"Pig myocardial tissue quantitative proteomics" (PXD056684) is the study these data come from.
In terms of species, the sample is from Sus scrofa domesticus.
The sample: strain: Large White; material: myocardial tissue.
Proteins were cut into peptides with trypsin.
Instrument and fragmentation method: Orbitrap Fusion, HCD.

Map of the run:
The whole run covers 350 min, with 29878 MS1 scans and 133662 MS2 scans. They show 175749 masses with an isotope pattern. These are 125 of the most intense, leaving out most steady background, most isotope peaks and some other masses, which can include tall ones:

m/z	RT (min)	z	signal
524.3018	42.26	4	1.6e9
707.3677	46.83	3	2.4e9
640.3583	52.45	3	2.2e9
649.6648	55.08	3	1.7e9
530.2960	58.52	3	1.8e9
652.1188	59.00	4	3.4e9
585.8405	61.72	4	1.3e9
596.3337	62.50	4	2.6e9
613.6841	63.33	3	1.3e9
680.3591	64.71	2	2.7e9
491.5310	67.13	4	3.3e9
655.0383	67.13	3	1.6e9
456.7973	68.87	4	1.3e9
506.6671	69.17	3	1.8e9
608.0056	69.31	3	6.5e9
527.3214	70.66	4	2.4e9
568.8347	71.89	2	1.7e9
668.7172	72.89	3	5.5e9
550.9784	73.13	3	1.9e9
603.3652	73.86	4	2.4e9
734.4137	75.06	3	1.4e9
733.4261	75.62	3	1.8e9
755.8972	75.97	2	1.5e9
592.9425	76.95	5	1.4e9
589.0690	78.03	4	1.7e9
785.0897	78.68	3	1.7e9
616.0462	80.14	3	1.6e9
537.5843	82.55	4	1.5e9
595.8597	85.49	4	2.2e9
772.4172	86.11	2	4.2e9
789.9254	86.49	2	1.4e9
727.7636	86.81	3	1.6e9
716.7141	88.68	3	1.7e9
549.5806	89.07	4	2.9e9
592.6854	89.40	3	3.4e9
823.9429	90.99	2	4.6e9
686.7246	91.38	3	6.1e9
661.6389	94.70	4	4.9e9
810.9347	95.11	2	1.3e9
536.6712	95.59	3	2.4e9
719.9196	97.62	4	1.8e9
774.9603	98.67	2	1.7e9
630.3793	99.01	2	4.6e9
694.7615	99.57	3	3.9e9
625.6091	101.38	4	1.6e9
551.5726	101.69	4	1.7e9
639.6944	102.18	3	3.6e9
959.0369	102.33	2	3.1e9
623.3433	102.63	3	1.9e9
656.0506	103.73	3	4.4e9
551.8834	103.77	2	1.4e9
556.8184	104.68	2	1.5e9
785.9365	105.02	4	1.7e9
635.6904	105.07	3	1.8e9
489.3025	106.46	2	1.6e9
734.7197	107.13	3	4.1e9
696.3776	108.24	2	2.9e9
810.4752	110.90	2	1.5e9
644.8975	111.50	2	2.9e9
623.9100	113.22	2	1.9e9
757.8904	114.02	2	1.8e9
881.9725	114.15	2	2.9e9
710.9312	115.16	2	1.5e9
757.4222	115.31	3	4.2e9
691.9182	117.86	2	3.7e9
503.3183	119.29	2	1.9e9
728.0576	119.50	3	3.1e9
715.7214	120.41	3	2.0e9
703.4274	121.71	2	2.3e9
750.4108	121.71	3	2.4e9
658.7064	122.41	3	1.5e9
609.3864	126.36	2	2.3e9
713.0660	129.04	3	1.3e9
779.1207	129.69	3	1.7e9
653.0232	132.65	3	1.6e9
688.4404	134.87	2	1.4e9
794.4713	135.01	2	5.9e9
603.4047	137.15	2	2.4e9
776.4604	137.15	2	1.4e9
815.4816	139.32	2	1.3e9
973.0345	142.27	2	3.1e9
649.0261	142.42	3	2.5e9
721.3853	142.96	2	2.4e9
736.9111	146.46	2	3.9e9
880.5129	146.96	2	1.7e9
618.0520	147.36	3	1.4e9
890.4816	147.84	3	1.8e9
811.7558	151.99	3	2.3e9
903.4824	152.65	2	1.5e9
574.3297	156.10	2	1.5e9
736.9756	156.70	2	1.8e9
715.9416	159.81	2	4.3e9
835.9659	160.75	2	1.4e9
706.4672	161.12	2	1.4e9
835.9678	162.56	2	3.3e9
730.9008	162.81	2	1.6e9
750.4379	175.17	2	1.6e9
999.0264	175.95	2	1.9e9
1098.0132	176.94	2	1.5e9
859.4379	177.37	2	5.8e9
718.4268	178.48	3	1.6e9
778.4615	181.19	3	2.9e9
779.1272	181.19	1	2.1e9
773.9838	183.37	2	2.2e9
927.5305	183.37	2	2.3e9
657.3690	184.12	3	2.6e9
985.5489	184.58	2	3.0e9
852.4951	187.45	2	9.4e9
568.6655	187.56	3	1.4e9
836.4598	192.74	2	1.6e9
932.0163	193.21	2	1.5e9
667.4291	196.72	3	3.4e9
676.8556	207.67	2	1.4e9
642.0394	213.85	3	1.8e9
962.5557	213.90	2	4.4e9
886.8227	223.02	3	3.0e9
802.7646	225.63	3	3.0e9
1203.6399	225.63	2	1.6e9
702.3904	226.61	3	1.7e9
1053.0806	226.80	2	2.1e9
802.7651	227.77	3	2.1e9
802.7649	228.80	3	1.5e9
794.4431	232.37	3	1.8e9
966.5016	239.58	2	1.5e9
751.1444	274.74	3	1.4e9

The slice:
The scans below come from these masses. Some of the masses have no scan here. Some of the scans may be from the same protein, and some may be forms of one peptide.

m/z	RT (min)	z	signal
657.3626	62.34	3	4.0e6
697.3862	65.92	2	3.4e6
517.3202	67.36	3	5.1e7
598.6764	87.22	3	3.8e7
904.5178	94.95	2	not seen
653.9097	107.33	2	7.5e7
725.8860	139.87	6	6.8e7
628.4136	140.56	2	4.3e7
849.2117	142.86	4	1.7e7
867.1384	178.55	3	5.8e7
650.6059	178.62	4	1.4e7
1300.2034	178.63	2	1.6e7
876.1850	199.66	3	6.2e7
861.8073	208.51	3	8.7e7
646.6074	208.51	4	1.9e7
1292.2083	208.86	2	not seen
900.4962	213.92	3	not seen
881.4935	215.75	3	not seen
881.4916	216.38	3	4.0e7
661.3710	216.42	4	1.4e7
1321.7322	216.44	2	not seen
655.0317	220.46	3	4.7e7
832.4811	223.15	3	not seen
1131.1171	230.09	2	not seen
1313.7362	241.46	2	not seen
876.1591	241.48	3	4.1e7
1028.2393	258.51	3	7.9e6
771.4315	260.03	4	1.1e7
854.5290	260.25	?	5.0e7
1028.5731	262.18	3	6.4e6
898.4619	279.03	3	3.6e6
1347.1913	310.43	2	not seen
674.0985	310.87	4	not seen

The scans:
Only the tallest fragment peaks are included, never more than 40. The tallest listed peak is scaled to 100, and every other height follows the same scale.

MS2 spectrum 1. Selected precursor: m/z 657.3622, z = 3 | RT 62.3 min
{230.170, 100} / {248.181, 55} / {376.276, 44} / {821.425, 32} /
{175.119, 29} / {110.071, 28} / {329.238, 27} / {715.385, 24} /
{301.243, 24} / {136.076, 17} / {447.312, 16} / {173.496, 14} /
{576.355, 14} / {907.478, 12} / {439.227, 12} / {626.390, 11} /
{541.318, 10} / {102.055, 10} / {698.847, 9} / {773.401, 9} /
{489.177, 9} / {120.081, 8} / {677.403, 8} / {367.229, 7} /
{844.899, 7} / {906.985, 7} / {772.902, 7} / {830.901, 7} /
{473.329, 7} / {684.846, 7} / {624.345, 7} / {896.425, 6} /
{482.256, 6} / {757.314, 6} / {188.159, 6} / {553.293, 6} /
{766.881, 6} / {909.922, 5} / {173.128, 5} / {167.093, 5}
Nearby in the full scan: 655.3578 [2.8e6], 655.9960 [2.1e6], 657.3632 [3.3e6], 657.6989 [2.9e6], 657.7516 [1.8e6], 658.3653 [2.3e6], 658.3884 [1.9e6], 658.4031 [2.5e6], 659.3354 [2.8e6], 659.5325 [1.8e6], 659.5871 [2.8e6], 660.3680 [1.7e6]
ID: (+229.16)-VPN(+0.98)DK(+229.16)YYGAQTVR - possible, 50%
Assignments: {"136.076": "imm Y", "175.119": "y1", "230.170": "intact tag", "301.243": "a1", "329.238": "b1", "541.318": "b3", "715.385": "y10^2", "772.902": "y11^2", "773.401": "y11^2 13C", "821.425": "y12^2"}

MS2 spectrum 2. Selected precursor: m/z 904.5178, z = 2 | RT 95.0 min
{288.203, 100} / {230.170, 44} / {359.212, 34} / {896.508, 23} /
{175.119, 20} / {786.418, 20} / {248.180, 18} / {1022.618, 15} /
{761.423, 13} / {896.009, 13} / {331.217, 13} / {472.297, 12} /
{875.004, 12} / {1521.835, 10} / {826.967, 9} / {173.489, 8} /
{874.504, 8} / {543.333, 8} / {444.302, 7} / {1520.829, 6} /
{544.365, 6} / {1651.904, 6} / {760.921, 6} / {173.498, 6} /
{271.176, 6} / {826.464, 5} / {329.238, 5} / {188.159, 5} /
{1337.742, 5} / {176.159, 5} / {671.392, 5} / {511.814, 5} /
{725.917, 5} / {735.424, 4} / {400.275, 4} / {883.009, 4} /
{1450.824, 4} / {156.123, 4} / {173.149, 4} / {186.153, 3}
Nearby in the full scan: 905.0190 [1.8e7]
ID: unknown

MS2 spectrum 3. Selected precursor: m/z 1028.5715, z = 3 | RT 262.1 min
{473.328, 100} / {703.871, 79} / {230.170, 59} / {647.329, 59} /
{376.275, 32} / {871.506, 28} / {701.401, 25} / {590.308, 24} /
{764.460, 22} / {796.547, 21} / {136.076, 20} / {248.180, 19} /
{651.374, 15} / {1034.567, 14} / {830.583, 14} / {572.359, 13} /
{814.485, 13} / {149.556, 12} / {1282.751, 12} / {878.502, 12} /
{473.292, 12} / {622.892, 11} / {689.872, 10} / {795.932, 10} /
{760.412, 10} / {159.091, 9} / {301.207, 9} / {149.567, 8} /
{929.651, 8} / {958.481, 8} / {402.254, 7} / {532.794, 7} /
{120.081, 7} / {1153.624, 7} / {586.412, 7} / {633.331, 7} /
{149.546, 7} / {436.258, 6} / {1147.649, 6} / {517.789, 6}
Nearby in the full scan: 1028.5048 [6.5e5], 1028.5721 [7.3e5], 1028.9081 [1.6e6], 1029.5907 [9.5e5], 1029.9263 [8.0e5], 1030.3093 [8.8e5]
ID: (+229.16)-ATAVELGYLTAEQFDEWVK(+229.16)PK(+229.16) selected as M+1 - probable, 90%
Assignments: {"120.081": "imm F", "136.076": "imm Y", "159.091": "imm W", "230.170": "intact tag", "301.207": "b1", "376.275": "y1", "402.254": "b2", "473.292": "b3", "473.328": "y2", "572.359": "b4", "622.892": "y6^2", "701.401": "b5", "814.485": "b6", "830.583": "y3", "871.506": "b7", "929.651": "y4", "1034.567": "b8", "1147.649": "b9"}

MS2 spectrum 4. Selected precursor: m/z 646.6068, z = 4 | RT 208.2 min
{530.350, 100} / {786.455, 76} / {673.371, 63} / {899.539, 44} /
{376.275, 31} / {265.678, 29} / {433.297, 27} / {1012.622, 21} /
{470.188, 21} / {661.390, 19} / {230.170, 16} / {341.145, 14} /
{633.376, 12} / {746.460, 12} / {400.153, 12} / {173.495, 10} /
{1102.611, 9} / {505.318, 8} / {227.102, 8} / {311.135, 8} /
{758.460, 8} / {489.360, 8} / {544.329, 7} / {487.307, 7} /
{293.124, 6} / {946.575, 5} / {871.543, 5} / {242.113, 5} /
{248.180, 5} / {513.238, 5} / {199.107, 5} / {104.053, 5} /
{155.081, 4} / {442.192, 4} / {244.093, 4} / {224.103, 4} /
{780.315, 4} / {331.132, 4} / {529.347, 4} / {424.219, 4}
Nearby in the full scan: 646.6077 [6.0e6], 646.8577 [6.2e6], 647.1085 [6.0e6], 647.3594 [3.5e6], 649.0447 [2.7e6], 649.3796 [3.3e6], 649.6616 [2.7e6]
ID: (+229.16)-SGLGELILPENEPGSSIMPGK(+229.16) - confident, 99%
Assignments: {"104.053": "imm M", "155.081": "internal PG", "199.107": "internal PE-CO", "224.103": "internal PGS-H2O", "227.102": "internal PE", "230.170": "intact tag", "242.113": "internal PGS", "244.093": "internal EN", "265.678": "y3^2", "341.145": "internal PEN", "376.275": "y1", "433.297": "y2", "470.188": "internal PENE", "487.307": "b3", "530.350": "y3", "544.329": "b4", "661.390": "y4", "673.371": "b5", "758.460": "a6", "786.455": "b6", "871.543": "a7", "899.539": "b7", "1012.622": "b8", "1102.611": "y9"}

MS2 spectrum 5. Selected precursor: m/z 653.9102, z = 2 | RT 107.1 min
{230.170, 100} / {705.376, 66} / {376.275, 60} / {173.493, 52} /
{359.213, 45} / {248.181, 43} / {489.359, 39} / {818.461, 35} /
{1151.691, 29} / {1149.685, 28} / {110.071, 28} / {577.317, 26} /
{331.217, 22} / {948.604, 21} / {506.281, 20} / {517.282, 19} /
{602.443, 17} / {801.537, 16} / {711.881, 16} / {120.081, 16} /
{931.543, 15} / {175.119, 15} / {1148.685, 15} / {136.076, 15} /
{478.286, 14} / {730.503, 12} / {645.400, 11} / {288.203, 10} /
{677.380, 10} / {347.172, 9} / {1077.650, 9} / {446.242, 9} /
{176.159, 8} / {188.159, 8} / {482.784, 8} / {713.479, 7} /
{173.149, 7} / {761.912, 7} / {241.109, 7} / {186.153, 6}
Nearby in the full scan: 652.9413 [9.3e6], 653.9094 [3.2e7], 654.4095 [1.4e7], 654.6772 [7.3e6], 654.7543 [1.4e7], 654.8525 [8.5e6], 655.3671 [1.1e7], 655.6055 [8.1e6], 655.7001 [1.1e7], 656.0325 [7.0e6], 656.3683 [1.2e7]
ID: (+229.16)-EFAQIIK(+229.16) - confident, 98%
Assignments: {"120.081": "imm F", "230.170": "intact tag", "331.217": "a1", "347.172": "internal FAQ", "359.213": "b1", "376.275": "y1", "478.286": "a2", "489.359": "y2", "506.281": "b2", "577.317": "b3", "602.443": "y3", "645.400": "prec-NH3^2", "677.380": "a4", "705.376": "b4", "713.479": "y4-NH3", "730.503": "y4", "801.537": "y5", "818.461": "b5", "931.543": "b6", "948.604": "y6"}

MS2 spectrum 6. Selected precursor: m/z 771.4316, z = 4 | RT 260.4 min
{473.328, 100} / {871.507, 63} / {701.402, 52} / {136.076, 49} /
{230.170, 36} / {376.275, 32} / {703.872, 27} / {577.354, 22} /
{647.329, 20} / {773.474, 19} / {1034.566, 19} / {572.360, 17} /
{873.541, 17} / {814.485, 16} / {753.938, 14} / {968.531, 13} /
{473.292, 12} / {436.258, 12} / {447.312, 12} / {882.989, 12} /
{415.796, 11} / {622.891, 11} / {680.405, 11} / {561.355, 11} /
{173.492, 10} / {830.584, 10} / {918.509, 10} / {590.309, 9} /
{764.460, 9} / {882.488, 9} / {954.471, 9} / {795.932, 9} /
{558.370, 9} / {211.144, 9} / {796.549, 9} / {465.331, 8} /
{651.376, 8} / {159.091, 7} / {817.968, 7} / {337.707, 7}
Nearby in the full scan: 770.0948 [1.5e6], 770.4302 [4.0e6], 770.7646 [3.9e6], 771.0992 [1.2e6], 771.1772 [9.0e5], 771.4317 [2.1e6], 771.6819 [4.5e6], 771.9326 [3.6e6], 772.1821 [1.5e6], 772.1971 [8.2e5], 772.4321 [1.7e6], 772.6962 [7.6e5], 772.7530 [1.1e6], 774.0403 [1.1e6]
ID: (+229.16)-ATAVELGYLTAEQFDEWVK(+229.16)PK(+229.16) - confident, 99%
Assignments: {"136.076": "imm Y", "159.091": "imm W", "230.170": "intact tag", "376.275": "y1", "415.796": "y3^2", "465.331": "y4^2", "473.292": "b3", "473.328": "y2", "558.370": "y5^2", "572.360": "b4", "622.891": "y6^2", "680.405": "y7^2", "701.402": "b5", "753.938": "y8^2", "814.485": "b6", "817.968": "y9^2", "830.584": "y3", "871.507": "b7", "882.488": "y10^2", "882.989": "y10^2 13C", "968.531": "y12^2", "1034.566": "b8"}
Likely also present: (+229.16)-SLFPVVLEQLDDYNAK(+229.16), charge 3, m/z 770.43; its peaks: y2 447.312, y3 561.355, b3 577.354, b5 773.474, y6 954.471

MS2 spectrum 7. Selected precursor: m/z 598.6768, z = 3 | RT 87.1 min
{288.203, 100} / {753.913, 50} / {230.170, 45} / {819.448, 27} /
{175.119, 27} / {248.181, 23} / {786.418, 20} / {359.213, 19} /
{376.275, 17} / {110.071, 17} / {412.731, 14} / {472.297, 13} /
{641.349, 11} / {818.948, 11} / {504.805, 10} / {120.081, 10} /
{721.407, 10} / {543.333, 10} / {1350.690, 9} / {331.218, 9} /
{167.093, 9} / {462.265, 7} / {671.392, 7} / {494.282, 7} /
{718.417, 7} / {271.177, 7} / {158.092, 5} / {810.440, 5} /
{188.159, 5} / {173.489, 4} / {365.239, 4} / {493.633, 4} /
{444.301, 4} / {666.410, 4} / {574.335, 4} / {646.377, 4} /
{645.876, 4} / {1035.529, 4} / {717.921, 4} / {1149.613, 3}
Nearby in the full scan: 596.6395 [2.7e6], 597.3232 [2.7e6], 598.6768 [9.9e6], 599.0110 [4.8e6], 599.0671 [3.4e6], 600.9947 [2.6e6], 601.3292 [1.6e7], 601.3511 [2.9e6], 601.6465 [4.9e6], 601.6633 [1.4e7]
ID: (+229.16)-EIAQDFK(+229.16)TDLR - confident, 99%
Assignments: {"120.081": "imm F", "158.092": "y1-NH3", "175.119": "y1", "230.170": "intact tag", "271.177": "y2-NH3", "288.203": "y2", "331.218": "a1", "359.213": "b1", "444.301": "a2", "472.297": "b2", "504.805": "y6^2", "543.333": "b3", "574.335": "internal K(+229.16)TD", "645.876": "b7^2", "646.377": "b7^2 13C", "671.392": "b4", "721.407": "internal DFK(+229.16)T", "753.913": "b9^2", "786.418": "b5"}

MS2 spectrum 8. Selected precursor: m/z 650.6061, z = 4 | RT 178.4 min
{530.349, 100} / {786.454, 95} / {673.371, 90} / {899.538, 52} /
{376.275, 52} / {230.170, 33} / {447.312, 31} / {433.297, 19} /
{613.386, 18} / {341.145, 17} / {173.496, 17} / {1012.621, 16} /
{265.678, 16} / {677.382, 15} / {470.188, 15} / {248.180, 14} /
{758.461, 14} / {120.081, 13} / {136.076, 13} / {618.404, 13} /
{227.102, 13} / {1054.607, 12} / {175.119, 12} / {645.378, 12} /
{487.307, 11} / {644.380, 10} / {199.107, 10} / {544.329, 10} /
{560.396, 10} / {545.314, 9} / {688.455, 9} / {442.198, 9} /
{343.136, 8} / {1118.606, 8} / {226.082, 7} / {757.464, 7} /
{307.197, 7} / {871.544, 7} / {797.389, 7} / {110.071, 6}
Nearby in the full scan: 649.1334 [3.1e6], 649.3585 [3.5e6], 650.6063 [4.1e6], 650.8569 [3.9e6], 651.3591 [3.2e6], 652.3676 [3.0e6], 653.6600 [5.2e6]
Against scan 4, this peptide measures about 16.00 Da heavier. Recurring here: scan 4's b5, b6, b7, b8, y1, y2, y3 and y3^2. Shifted by that mass: that scan's y4 to 677.382, y9 to 1118.606.
ID: (+229.16)-SGLGELILPENEPGSSIM(+15.99)PGK(+229.16) - confident, 99%
Assignments: {"199.107": "internal PE-CO", "227.102": "internal PE", "230.170": "intact tag", "265.678": "y3^2", "341.145": "internal PEN", "376.275": "y1", "433.297": "y2", "470.188": "internal PENE", "487.307": "b3", "530.349": "y3", "544.329": "b4", "613.386": "y4-CH4SO", "645.378": "a5", "673.371": "b5", "677.382": "y4", "758.461": "a6", "786.454": "b6", "871.544": "a7", "899.538": "b7", "1012.621": "b8", "1054.607": "y9-CH4SO", "1118.606": "y9"}

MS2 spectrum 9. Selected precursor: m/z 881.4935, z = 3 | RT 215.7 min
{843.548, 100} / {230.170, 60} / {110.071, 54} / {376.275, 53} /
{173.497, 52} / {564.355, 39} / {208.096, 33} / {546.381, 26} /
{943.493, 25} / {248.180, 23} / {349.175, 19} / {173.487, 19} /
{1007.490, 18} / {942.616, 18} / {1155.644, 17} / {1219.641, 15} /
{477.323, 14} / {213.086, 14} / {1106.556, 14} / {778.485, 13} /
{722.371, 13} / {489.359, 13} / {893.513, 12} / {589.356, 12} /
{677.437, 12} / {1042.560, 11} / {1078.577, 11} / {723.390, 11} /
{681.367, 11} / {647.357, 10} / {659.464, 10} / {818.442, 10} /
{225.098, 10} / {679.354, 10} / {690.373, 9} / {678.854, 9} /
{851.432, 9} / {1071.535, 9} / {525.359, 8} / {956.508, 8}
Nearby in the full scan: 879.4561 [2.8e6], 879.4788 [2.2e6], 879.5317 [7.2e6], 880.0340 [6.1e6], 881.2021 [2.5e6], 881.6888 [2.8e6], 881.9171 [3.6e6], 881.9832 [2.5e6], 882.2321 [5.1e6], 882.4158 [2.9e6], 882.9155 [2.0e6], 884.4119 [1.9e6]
ID: (+229.16)-M(+15.99)LVSSEDVLHSWAVPSLGLK(+229.16) - confident, 99%
Assignments: {"110.071": "imm H", "225.098": "internal HS", "230.170": "intact tag", "376.275": "y1", "489.359": "y2", "525.359": "b3-CH4SO", "546.381": "y3", "589.356": "b3", "659.464": "y4", "678.854": "b10^2", "679.354": "b10^2 13C", "722.371": "b11^2", "843.548": "y6", "942.616": "y7", "943.493": "b7-CH4SO", "1007.490": "b7", "1042.560": "b8-CH4SO", "1106.556": "b8", "1155.644": "b9-CH4SO", "1219.641": "b9"}

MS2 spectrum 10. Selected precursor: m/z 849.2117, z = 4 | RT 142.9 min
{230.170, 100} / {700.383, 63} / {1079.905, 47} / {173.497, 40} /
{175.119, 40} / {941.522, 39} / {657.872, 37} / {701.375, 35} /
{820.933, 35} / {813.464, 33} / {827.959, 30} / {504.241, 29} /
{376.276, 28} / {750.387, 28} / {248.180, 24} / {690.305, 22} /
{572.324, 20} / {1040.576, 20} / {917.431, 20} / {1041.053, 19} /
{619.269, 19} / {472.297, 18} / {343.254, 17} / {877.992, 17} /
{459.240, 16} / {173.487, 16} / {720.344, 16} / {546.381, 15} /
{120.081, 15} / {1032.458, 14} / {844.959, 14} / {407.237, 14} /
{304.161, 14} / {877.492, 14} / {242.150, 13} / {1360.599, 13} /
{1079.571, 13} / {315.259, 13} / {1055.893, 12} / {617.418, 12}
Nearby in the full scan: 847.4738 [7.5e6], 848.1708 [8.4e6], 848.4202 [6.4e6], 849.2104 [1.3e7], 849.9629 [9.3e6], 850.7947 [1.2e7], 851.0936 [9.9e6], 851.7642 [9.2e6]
ID: (+229.16)-IEYDTFGELK(+229.16)VPNDK(+229.16)YYGAQTVR - probable, 90%
Assignments: {"120.081": "imm F", "175.119": "y1", "230.170": "intact tag", "315.259": "a1", "343.254": "b1", "472.297": "b2", "657.872": "y9^2", "750.387": "b4", "820.933": "y12^2", "827.959": "b10^2", "844.959": "prec-NH3^4", "877.492": "b11^2", "877.992": "b11^2 13C", "1040.576": "y14-NH3^2"}

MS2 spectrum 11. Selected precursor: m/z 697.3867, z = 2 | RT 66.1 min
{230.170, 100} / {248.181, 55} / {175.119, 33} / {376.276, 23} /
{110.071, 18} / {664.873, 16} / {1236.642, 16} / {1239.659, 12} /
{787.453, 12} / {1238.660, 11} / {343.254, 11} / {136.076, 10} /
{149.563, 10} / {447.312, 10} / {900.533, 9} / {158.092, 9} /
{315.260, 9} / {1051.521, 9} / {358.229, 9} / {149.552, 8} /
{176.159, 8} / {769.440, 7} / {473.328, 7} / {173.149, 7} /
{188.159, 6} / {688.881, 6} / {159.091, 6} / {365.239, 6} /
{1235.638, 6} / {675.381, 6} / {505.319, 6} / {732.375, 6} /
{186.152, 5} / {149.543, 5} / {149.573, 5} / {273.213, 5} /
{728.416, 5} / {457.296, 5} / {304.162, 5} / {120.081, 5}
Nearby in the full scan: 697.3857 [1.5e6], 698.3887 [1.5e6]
ID: (+229.16)-LNQTTLMSTR - confident, 99%
Assignments: {"158.092": "y1-NH3", "175.119": "y1", "230.170": "intact tag", "304.162": "y5^2", "315.260": "a1", "343.254": "b1", "457.296": "b2", "688.881": "prec-NH3^2", "769.440": "b5-H2O", "787.453": "b5", "900.533": "b6", "1051.521": "y9"}

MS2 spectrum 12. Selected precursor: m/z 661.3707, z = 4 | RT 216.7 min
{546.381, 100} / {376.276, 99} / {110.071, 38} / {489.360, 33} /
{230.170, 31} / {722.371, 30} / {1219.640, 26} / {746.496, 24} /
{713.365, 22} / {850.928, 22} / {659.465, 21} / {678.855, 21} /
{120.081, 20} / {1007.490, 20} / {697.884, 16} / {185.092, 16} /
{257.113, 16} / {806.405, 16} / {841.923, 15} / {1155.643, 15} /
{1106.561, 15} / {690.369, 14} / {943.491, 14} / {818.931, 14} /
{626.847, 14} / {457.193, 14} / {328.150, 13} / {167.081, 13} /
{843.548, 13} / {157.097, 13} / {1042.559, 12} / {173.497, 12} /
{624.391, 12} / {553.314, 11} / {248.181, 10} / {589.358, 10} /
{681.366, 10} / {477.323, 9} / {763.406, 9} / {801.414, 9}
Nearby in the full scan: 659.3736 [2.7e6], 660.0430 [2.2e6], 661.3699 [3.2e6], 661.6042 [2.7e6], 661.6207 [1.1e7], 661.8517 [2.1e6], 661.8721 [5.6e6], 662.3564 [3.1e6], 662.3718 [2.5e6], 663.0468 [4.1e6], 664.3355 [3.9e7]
The same neutral mass as scan 9, in a different charge state. The peaks in common include scan 9's b9, b10^2, b11^2, y1, y2, y3, y4 and y6.
ID: (+229.16)-M(+15.99)LVSSEDVLHSWAVPSLGLK(+229.16) - confident, 99%
Assignments: {"110.071": "imm H", "157.097": "internal PS-CO", "167.081": "internal PS-H2O", "185.092": "internal PS", "230.170": "intact tag", "376.276": "y1", "489.360": "y2", "546.381": "y3", "589.358": "b3", "659.465": "y4", "678.855": "b10^2", "713.365": "b11-H2O^2", "722.371": "b11^2", "746.496": "y5", "806.405": "b12-H2O^2", "841.923": "b13-H2O^2", "843.548": "y6", "850.928": "b13^2", "943.491": "b7-CH4SO", "1007.490": "b7", "1042.559": "b8-CH4SO", "1106.561": "b8", "1155.643": "b9-CH4SO", "1219.640": "b9"}

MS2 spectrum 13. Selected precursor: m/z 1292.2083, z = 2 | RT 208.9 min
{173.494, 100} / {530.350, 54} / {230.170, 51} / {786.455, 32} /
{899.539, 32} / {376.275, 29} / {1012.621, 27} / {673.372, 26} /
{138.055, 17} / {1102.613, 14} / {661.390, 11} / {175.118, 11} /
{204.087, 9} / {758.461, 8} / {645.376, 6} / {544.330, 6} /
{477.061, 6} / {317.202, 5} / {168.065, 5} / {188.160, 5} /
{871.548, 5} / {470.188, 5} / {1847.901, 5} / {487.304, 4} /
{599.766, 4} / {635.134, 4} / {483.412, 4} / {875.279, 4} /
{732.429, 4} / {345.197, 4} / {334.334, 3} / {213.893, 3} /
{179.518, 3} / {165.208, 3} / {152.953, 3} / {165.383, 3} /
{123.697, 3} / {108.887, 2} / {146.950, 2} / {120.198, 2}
The same neutral mass as scan 4, in a different charge state. Shared peaks include that scan's b5, b6, b7, b8, y1, y3, y4 and y9.
ID: (+229.16)-SGLGELILPENEPGSSIMPGK(+229.16) - confident, 99%
Assignments: {"230.170": "intact tag", "317.202": "b1", "376.275": "y1", "470.188": "internal PENE", "487.304": "b3", "530.350": "y3", "544.330": "b4", "645.376": "a5", "661.390": "y4", "673.372": "b5", "758.461": "a6", "786.455": "b6", "871.548": "a7", "899.539": "b7", "1012.621": "b8", "1102.613": "y9"}

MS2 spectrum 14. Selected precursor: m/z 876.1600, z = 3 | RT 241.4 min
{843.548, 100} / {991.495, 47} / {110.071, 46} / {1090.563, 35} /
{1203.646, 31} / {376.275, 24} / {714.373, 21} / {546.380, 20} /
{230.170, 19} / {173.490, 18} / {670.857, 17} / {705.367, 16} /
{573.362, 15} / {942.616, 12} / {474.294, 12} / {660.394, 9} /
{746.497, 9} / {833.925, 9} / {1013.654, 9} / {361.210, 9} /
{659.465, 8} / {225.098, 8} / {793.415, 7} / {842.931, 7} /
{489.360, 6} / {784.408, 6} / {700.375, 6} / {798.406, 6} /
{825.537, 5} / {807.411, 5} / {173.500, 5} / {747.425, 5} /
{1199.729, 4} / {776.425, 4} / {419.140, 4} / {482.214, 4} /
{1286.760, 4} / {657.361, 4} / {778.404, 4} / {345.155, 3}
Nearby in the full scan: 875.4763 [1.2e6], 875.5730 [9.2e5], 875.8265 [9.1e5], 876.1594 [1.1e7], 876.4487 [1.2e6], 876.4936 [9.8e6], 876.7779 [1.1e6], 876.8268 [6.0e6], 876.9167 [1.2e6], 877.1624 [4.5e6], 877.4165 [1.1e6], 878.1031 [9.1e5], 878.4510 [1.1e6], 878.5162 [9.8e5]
Compared with scan 12, this peptide measures about 16.00 Da lighter. Recurring here: that scan's y1, y2, y3, y4, y5 and y6. Shifted by that mass, divided by the ion's charge: that scan's b3 to 573.362, b7 to 991.495, b8 to 1090.563, b9 to 1203.646, b10^2 to 670.857.
ID: (+229.16)-MLVSSEDVLHSWAVPSLGLK(+229.16) - confident, 99%
Assignments: {"110.071": "imm H", "225.098": "internal HS", "230.170": "intact tag", "345.155": "internal SWA", "361.210": "b1", "376.275": "y1", "419.140": "internal SSED", "474.294": "b2", "482.214": "internal HSWA", "489.360": "y2", "546.380": "y3", "573.362": "b3", "659.465": "y4", "660.394": "b4", "670.857": "b10^2", "705.367": "b11-H2O^2", "714.373": "b11^2", "746.497": "y5", "747.425": "b5", "798.406": "b12-H2O^2", "807.411": "b12^2", "825.537": "y6-H2O", "833.925": "b13-H2O^2", "842.931": "b13^2", "843.548": "y6", "942.616": "y7", "991.495": "b7", "1013.654": "y8", "1090.563": "b8", "1199.729": "y9", "1203.646": "b9", "1286.760": "y10"}

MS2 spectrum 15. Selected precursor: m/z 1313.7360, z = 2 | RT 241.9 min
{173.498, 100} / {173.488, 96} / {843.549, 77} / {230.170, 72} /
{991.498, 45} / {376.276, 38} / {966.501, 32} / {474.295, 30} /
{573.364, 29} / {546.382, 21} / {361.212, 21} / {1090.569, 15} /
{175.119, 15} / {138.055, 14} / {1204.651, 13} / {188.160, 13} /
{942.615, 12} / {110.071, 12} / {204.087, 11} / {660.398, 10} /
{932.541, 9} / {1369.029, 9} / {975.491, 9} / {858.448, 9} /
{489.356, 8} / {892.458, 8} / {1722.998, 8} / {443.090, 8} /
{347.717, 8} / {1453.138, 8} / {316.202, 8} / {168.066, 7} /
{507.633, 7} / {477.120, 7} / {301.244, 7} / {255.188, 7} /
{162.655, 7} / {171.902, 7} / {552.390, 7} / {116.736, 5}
The same neutral mass as scan 14, at another charge and at about the same time. The peaks in common include that scan's b4, b7, b8, y1, y2, y3, y6 and y7.
ID: (+229.16)-MLVSSEDVLHSWAVPSLGLK(+229.16) - confident, 99%
Assignments: {"110.071": "imm H", "230.170": "intact tag", "361.212": "b1", "376.276": "y1", "474.295": "b2", "489.356": "y2", "546.382": "y3", "573.364": "b3", "660.398": "b4", "843.549": "y6", "858.448": "b6-H2O", "892.458": "b14^2", "942.615": "y7", "975.491": "b16-H2O^2", "991.498": "b7", "1090.569": "b8"}

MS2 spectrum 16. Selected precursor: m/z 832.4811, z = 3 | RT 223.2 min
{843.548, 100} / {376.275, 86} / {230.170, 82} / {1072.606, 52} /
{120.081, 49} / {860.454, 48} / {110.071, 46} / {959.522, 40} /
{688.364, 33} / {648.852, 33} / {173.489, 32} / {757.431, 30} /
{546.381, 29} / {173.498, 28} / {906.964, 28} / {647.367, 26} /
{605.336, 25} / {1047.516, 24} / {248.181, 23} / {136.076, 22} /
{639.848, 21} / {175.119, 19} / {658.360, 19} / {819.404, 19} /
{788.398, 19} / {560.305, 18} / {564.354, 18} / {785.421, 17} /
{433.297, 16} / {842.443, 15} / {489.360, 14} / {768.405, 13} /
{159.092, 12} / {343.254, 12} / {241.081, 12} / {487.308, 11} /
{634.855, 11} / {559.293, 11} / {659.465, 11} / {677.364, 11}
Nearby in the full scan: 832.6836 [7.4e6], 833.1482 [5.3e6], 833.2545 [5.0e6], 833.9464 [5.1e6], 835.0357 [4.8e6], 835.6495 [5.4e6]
Against scan 15, this peptide measures about 131.04 Da lighter. Shared peaks include that scan's y1, y2, y3 and y6. Shifted by that mass: scan 15's b2 to 343.254 (b1 here), b7 to 860.454 (b6 here), b8 to 959.522 (b7 here).
ID: (+229.16)-LVSSEDVLHSWAVPSLGLK(+229.16) - confident, 99%
Assignments: {"110.071": "imm H", "159.092": "imm W", "230.170": "intact tag", "343.254": "b1", "376.275": "y1", "489.360": "y2", "546.381": "y3", "605.336": "b9^2", "639.848": "b10-H2O^2", "648.852": "b10^2", "659.465": "y4", "768.405": "b12-H2O^2", "842.443": "b6-H2O", "843.548": "y6", "860.454": "b6", "959.522": "b7", "1072.606": "b8"}

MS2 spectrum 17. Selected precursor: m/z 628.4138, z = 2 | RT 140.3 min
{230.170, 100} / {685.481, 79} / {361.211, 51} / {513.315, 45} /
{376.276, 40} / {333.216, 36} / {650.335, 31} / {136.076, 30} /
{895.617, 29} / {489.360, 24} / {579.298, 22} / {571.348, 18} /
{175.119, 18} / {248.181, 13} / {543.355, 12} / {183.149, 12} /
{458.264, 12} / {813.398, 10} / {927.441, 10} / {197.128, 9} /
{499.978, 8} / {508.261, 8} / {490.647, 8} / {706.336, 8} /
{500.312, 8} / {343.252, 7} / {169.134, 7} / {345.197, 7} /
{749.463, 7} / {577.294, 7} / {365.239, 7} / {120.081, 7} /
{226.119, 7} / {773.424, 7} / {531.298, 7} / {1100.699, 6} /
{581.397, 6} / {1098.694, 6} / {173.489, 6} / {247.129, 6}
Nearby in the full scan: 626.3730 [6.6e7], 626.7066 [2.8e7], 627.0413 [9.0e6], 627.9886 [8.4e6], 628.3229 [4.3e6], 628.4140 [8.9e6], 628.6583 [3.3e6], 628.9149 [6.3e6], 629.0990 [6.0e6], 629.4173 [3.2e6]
ID: (+229.16)-MPIPVIK(+229.16) - confident, 99%
Assignments: {"169.134": "internal PV-CO", "197.128": "internal PV", "230.170": "intact tag", "333.216": "a1", "361.211": "b1", "376.276": "y1", "458.264": "b2", "489.360": "y2", "543.355": "a3", "571.348": "b3", "685.481": "y4", "749.463": "b5-H2O", "895.617": "y6"}
Likely also present: (+229.16)-DYAAYNVLDDPQLR, charge 3, m/z 627.99; its peaks: y1 175.119, b2 508.261, y4 513.315, b3 579.298, b4 650.335, b5 813.398, b6 927.441

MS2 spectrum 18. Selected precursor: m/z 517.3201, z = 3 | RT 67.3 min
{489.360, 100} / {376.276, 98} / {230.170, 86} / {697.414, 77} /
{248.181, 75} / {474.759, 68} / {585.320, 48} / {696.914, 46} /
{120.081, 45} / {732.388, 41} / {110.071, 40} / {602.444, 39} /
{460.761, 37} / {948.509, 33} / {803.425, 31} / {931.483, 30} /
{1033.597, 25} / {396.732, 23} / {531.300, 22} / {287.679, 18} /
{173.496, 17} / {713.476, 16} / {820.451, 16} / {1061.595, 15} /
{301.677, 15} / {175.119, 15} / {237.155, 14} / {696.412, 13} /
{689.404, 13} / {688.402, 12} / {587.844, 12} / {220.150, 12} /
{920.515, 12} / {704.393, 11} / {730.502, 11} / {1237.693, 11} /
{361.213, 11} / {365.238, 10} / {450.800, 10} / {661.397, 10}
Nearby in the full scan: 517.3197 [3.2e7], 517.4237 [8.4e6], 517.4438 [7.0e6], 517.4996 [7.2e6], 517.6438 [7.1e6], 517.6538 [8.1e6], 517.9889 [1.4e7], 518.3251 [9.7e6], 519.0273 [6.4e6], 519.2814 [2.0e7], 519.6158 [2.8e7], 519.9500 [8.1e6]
Compared with scan 5, the neutral mass is about 243.13 Da heavier. Shared peaks include that scan's y1, y2, y3 and y4. Moved by the same mass: that scan's b3 to 820.451 (b5 here), b4 to 948.509 (b6 here), b5 to 1061.595 (b7 here).
ID: (+229.16)-SREFAQIIK(+229.16) - confident, 99%
Assignments: {"120.081": "imm F", "230.170": "intact tag", "237.155": "b2^2", "301.677": "b3^2", "376.276": "y1", "474.759": "b6^2", "489.360": "y2", "531.300": "b7^2", "585.320": "b3-NH3", "587.844": "b8^2", "602.444": "y3", "713.476": "y4-NH3", "730.502": "y4", "732.388": "b4-NH3", "803.425": "b5-NH3", "820.451": "b5", "920.515": "a6", "931.483": "b6-NH3", "948.509": "b6", "1033.597": "a7", "1061.595": "b7"}

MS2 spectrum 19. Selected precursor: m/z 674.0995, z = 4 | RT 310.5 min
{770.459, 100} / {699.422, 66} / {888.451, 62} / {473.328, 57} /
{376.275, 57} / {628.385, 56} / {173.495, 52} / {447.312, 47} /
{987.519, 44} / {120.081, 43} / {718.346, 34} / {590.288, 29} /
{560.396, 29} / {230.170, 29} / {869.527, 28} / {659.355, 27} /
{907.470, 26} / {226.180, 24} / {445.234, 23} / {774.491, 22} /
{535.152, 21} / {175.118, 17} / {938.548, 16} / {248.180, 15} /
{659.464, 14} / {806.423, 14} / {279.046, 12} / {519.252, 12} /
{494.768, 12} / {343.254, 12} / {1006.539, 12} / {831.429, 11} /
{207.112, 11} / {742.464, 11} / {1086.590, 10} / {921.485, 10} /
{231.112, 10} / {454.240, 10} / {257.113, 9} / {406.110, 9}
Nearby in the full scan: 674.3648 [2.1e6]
ID: (+229.16)-LLGDAAVSFTENC(+57.02)VVGIQANTER - confident, 99%
Assignments: {"120.081": "imm F", "175.118": "y1", "230.170": "intact tag", "343.254": "b1", "519.252": "y4", "590.288": "y5", "628.385": "b4", "699.422": "b5", "718.346": "y6", "742.464": "a6", "770.459": "b6", "831.429": "y7", "869.527": "b7", "888.451": "y8", "938.548": "b8-H2O", "987.519": "y9", "1086.590": "y10"}

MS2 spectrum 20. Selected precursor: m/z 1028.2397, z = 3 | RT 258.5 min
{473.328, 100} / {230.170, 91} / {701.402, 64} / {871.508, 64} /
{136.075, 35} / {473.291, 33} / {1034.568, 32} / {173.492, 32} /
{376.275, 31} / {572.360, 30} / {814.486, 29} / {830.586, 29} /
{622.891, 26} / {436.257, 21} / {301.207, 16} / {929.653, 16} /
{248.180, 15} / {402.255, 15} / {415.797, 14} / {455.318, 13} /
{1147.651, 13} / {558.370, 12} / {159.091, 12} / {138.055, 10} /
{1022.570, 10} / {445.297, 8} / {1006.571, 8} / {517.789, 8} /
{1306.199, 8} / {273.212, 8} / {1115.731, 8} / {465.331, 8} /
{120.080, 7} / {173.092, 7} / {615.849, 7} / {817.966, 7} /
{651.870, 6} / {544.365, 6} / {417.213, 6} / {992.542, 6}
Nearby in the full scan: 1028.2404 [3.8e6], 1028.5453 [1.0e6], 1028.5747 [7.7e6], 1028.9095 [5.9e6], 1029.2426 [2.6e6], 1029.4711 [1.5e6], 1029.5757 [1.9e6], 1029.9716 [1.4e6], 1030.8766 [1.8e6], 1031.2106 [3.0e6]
The same neutral mass as scan 6, in a different charge state, but 2 min earlier. Shared peaks include that scan's y1, y2, y3, y3^2, y4^2, y5^2, y6^2 and y9^2.
ID: (+229.16)-ATAVELGYLTAEQFDEWVK(+229.16)PK(+229.16) - confident, 99%
Assignments: {"120.080": "imm F", "136.075": "imm Y", "159.091": "imm W", "173.092": "internal TA", "230.170": "intact tag", "273.212": "a1", "301.207": "b1", "376.275": "y1", "402.255": "b2", "415.797": "y3^2", "445.297": "a3", "455.318": "y2-H2O", "465.331": "y4^2", "473.291": "b3", "473.328": "y2", "544.365": "a4", "558.370": "y5^2", "572.360": "b4", "622.891": "y6^2", "701.402": "b5", "814.486": "b6", "817.966": "y9^2", "830.586": "y3", "871.508": "b7", "929.653": "y4", "1006.571": "a8", "1022.570": "prec-NH3^3", "1034.568": "b8", "1115.731": "y5", "1147.651": "b9"}

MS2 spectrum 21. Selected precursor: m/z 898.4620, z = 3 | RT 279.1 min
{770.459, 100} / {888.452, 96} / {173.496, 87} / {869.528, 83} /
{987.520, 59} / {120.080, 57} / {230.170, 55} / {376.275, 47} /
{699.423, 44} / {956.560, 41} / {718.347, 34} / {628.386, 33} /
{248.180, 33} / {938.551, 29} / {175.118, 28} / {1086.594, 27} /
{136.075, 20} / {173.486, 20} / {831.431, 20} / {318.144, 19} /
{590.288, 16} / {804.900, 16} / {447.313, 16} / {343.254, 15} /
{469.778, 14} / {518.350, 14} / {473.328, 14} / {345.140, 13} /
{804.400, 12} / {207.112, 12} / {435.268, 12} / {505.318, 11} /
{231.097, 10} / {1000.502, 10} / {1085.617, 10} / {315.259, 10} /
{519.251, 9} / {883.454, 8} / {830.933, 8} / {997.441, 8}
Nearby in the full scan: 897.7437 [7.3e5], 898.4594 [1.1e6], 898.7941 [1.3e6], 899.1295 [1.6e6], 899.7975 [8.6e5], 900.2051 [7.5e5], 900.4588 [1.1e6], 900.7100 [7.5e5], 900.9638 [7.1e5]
The same neutral mass as scan 19, in a different charge state, but 31 min earlier. Recurring here: scan 19's y1, y4, y5, y6, y7, y8, y9 and y10.
ID: (+229.16)-LLGDAAVSFTENC(+57.02)VVGIQANTER - confident, 99%
Assignments: {"120.080": "imm F", "175.118": "y1", "230.170": "intact tag", "231.097": "internal TE", "315.259": "a1", "343.254": "b1", "345.140": "internal TEN", "519.251": "y4", "590.288": "y5", "628.386": "b4", "699.423": "b5", "718.347": "y6", "770.459": "b6", "831.431": "y7", "869.528": "b7", "888.452": "y8", "938.551": "b8-H2O", "956.560": "b8", "987.520": "y9", "1085.617": "b9-H2O", "1086.594": "y10"}

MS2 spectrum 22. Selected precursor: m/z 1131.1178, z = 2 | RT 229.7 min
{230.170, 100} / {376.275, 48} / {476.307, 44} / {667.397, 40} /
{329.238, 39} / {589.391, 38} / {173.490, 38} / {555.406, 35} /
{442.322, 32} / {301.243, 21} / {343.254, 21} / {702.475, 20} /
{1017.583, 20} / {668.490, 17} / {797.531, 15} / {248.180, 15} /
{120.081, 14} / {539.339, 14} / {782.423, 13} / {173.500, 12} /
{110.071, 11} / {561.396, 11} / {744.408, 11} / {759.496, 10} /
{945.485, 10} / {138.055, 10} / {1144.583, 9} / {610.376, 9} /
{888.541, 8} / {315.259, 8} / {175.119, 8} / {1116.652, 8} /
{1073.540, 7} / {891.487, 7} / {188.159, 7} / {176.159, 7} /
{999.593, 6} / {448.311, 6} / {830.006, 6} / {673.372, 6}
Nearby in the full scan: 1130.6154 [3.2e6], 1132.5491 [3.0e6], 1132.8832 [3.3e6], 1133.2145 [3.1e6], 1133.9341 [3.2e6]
ID: unidentified

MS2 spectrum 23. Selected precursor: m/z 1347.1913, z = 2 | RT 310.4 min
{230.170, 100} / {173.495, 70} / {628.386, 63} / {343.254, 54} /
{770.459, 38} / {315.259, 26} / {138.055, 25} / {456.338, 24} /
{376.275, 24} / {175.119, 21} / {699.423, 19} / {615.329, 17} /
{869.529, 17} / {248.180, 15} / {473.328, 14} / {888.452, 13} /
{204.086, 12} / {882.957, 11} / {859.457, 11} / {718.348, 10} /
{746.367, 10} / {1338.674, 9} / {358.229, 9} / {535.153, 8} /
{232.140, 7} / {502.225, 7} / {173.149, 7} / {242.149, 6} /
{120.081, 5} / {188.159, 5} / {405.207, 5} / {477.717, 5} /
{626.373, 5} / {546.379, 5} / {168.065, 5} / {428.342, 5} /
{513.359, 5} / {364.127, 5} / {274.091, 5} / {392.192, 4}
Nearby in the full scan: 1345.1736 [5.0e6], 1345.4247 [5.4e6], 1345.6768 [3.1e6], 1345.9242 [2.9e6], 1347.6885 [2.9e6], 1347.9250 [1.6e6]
Same neutral mass as scan 19, at another charge and at about the same time. Recurring here: scan 19's b1, b4, b5, b6, b7, y1, y6 and y8.
ID: (+229.16)-LLGDAAVSFTENC(+57.02)VVGIQANTER - confident, 99%
Assignments: {"120.081": "imm F", "175.119": "y1", "230.170": "intact tag", "242.149": "internal IQ", "315.259": "a1", "343.254": "b1", "405.207": "y3", "428.342": "a2", "456.338": "b2", "502.225": "y4-NH3", "513.359": "b3", "628.386": "b4", "699.423": "b5", "718.348": "y6", "770.459": "b6", "869.529": "b7", "888.452": "y8", "1338.674": "prec-NH3^2"}

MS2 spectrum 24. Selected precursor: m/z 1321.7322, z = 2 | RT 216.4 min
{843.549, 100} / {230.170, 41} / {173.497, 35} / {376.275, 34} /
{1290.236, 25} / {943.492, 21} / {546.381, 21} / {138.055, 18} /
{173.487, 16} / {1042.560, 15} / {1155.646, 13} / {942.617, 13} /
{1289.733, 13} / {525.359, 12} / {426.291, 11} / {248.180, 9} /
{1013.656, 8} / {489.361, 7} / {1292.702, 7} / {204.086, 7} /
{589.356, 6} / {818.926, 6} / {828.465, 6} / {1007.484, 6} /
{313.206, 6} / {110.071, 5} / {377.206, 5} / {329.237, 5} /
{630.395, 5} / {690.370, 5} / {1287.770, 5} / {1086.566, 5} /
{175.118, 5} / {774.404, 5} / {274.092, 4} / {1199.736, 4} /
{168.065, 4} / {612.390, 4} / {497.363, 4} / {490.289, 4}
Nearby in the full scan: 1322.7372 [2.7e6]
Same neutral mass as scan 12, in a different charge state and at about the same time. The peaks in common include scan 12's b3, b7, y1, y2, y3 and y6.
ID: (+229.16)-M(+15.99)LVSSEDVLHSWAVPSLGLK(+229.16) - confident, 99%
Assignments: {"110.071": "imm H", "230.170": "intact tag", "376.275": "y1", "377.206": "b1", "426.291": "b2-CH4SO", "489.361": "y2", "490.289": "b2", "525.359": "b3-CH4SO", "546.381": "y3", "589.356": "b3", "612.390": "b4-CH4SO", "828.465": "b6-CH4SO", "843.549": "y6", "942.617": "y7", "943.492": "b7-CH4SO", "1007.484": "b7", "1013.656": "y8", "1042.560": "b8-CH4SO", "1155.646": "b9-CH4SO", "1199.736": "y9", "1289.733": "prec-CH4SO^2", "1290.236": "prec-CH4SO^2 13C", "1292.702": "b10-CH4SO"}

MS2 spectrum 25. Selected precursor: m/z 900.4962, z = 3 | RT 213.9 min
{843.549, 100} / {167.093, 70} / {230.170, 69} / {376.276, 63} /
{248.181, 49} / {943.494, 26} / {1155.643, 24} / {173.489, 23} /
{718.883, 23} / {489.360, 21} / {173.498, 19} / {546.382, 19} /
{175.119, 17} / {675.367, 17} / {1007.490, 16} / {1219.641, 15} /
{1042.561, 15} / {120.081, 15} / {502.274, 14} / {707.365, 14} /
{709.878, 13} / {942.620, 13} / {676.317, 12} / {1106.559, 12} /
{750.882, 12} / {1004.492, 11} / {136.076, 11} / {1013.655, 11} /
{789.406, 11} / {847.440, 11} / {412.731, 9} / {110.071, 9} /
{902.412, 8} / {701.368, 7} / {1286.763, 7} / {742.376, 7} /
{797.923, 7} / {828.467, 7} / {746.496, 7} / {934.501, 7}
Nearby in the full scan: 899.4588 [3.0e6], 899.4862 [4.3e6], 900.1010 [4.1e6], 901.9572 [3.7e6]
Compared with scan 9, the neutral mass is about 57.01 Da heavier. The peaks in common include scan 9's b7, b8, b9, y1, y2, y3, y6 and y7. Moved by the same mass, divided by the ion's charge: that scan's b10^2 to 707.365, b11^2 to 750.882.
ID: (+229.16)-M(+15.99)LVSSEDVLH(+57.02)SWAVPSLGLK(+229.16) - probable, 90%
Assignments: {"110.071": "imm H", "230.170": "intact tag", "376.276": "y1", "489.360": "y2", "546.382": "y3", "707.365": "b10^2", "746.496": "y5", "750.882": "b11^2", "828.467": "b6-CH4SO", "843.549": "y6", "942.620": "y7", "943.494": "b7-CH4SO", "1007.490": "b7", "1013.655": "y8", "1042.561": "b8-CH4SO", "1106.559": "b8", "1155.643": "b9-CH4SO", "1219.641": "b9", "1286.763": "y10"}

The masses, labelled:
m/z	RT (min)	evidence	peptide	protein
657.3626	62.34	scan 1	(+229.16)-VPN(+0.98)DK(+229.16)YYGAQTVR (uncertain)	FH, if the peptide is right
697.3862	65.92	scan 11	(+229.16)-LNQTTLMSTR	MT-CO2
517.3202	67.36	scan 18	(+229.16)-SREFAQIIK(+229.16)	FH
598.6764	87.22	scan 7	(+229.16)-EIAQDFK(+229.16)TDLR	H3-3A
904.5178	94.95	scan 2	not assigned	-
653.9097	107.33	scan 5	(+229.16)-EFAQIIK(+229.16)	FH
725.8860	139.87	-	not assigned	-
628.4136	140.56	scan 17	(+229.16)-MPIPVIK(+229.16)	FH
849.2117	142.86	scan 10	(+229.16)-IEYDTFGELK(+229.16)VPNDK(+229.16)YYGAQTVR	FH
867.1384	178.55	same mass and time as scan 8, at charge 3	(+229.16)-SGLGELILPENEPGSSIM(+15.99)PGK(+229.16)	FH
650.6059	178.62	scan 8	(+229.16)-SGLGELILPENEPGSSIM(+15.99)PGK(+229.16)	FH
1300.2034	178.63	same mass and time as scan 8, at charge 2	(+229.16)-SGLGELILPENEPGSSIM(+15.99)PGK(+229.16)	FH
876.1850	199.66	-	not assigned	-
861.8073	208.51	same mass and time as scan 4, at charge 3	(+229.16)-SGLGELILPENEPGSSIMPGK(+229.16)	FH
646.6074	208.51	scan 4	(+229.16)-SGLGELILPENEPGSSIMPGK(+229.16)	FH
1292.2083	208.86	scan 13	(+229.16)-SGLGELILPENEPGSSIMPGK(+229.16)	FH
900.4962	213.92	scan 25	(+229.16)-M(+15.99)LVSSEDVLH(+57.02)SWAVPSLGLK(+229.16)	MT-CO2
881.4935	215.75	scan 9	(+229.16)-M(+15.99)LVSSEDVLHSWAVPSLGLK(+229.16)	MT-CO2
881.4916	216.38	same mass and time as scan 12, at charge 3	(+229.16)-M(+15.99)LVSSEDVLHSWAVPSLGLK(+229.16)	MT-CO2
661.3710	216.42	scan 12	(+229.16)-M(+15.99)LVSSEDVLHSWAVPSLGLK(+229.16)	MT-CO2
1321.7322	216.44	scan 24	(+229.16)-M(+15.99)LVSSEDVLHSWAVPSLGLK(+229.16)	MT-CO2
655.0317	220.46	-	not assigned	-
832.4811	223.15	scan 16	(+229.16)-LVSSEDVLHSWAVPSLGLK(+229.16)	MT-CO2
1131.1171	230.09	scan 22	not assigned	-
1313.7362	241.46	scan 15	(+229.16)-MLVSSEDVLHSWAVPSLGLK(+229.16)	MT-CO2
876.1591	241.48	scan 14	(+229.16)-MLVSSEDVLHSWAVPSLGLK(+229.16)	MT-CO2
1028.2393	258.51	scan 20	(+229.16)-ATAVELGYLTAEQFDEWVK(+229.16)PK(+229.16)	FH
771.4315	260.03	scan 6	(+229.16)-ATAVELGYLTAEQFDEWVK(+229.16)PK(+229.16)	FH
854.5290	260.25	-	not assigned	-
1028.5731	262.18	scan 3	(+229.16)-ATAVELGYLTAEQFDEWVK(+229.16)PK(+229.16) selected as M+1	FH
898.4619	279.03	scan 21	(+229.16)-LLGDAAVSFTENC(+57.02)VVGIQANTER	FH
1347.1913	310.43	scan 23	(+229.16)-LLGDAAVSFTENC(+57.02)VVGIQANTER	FH
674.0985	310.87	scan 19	(+229.16)-LLGDAAVSFTENC(+57.02)VVGIQANTER	FH

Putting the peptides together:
- Scans 3, 4, 5, 6, 8, 10, 13, 17, 18, 19, 20, 21 and 23: 7 peptides of Fumarate hydratase, mitochondrial (FH, P10173). These scans cover residues 54-76, 90-96, 224-232, 353-373, 424-446 and 486-506 of its 512 residues. Scan 1 may belong here too.
- Scans 9, 11, 12, 14, 15, 16, 24 and 25: 3 peptides of Cytochrome c oxidase subunit 2 (MT-CO2, P50667). These scans cover residues 152-171 and 179-188 of its 228 residues.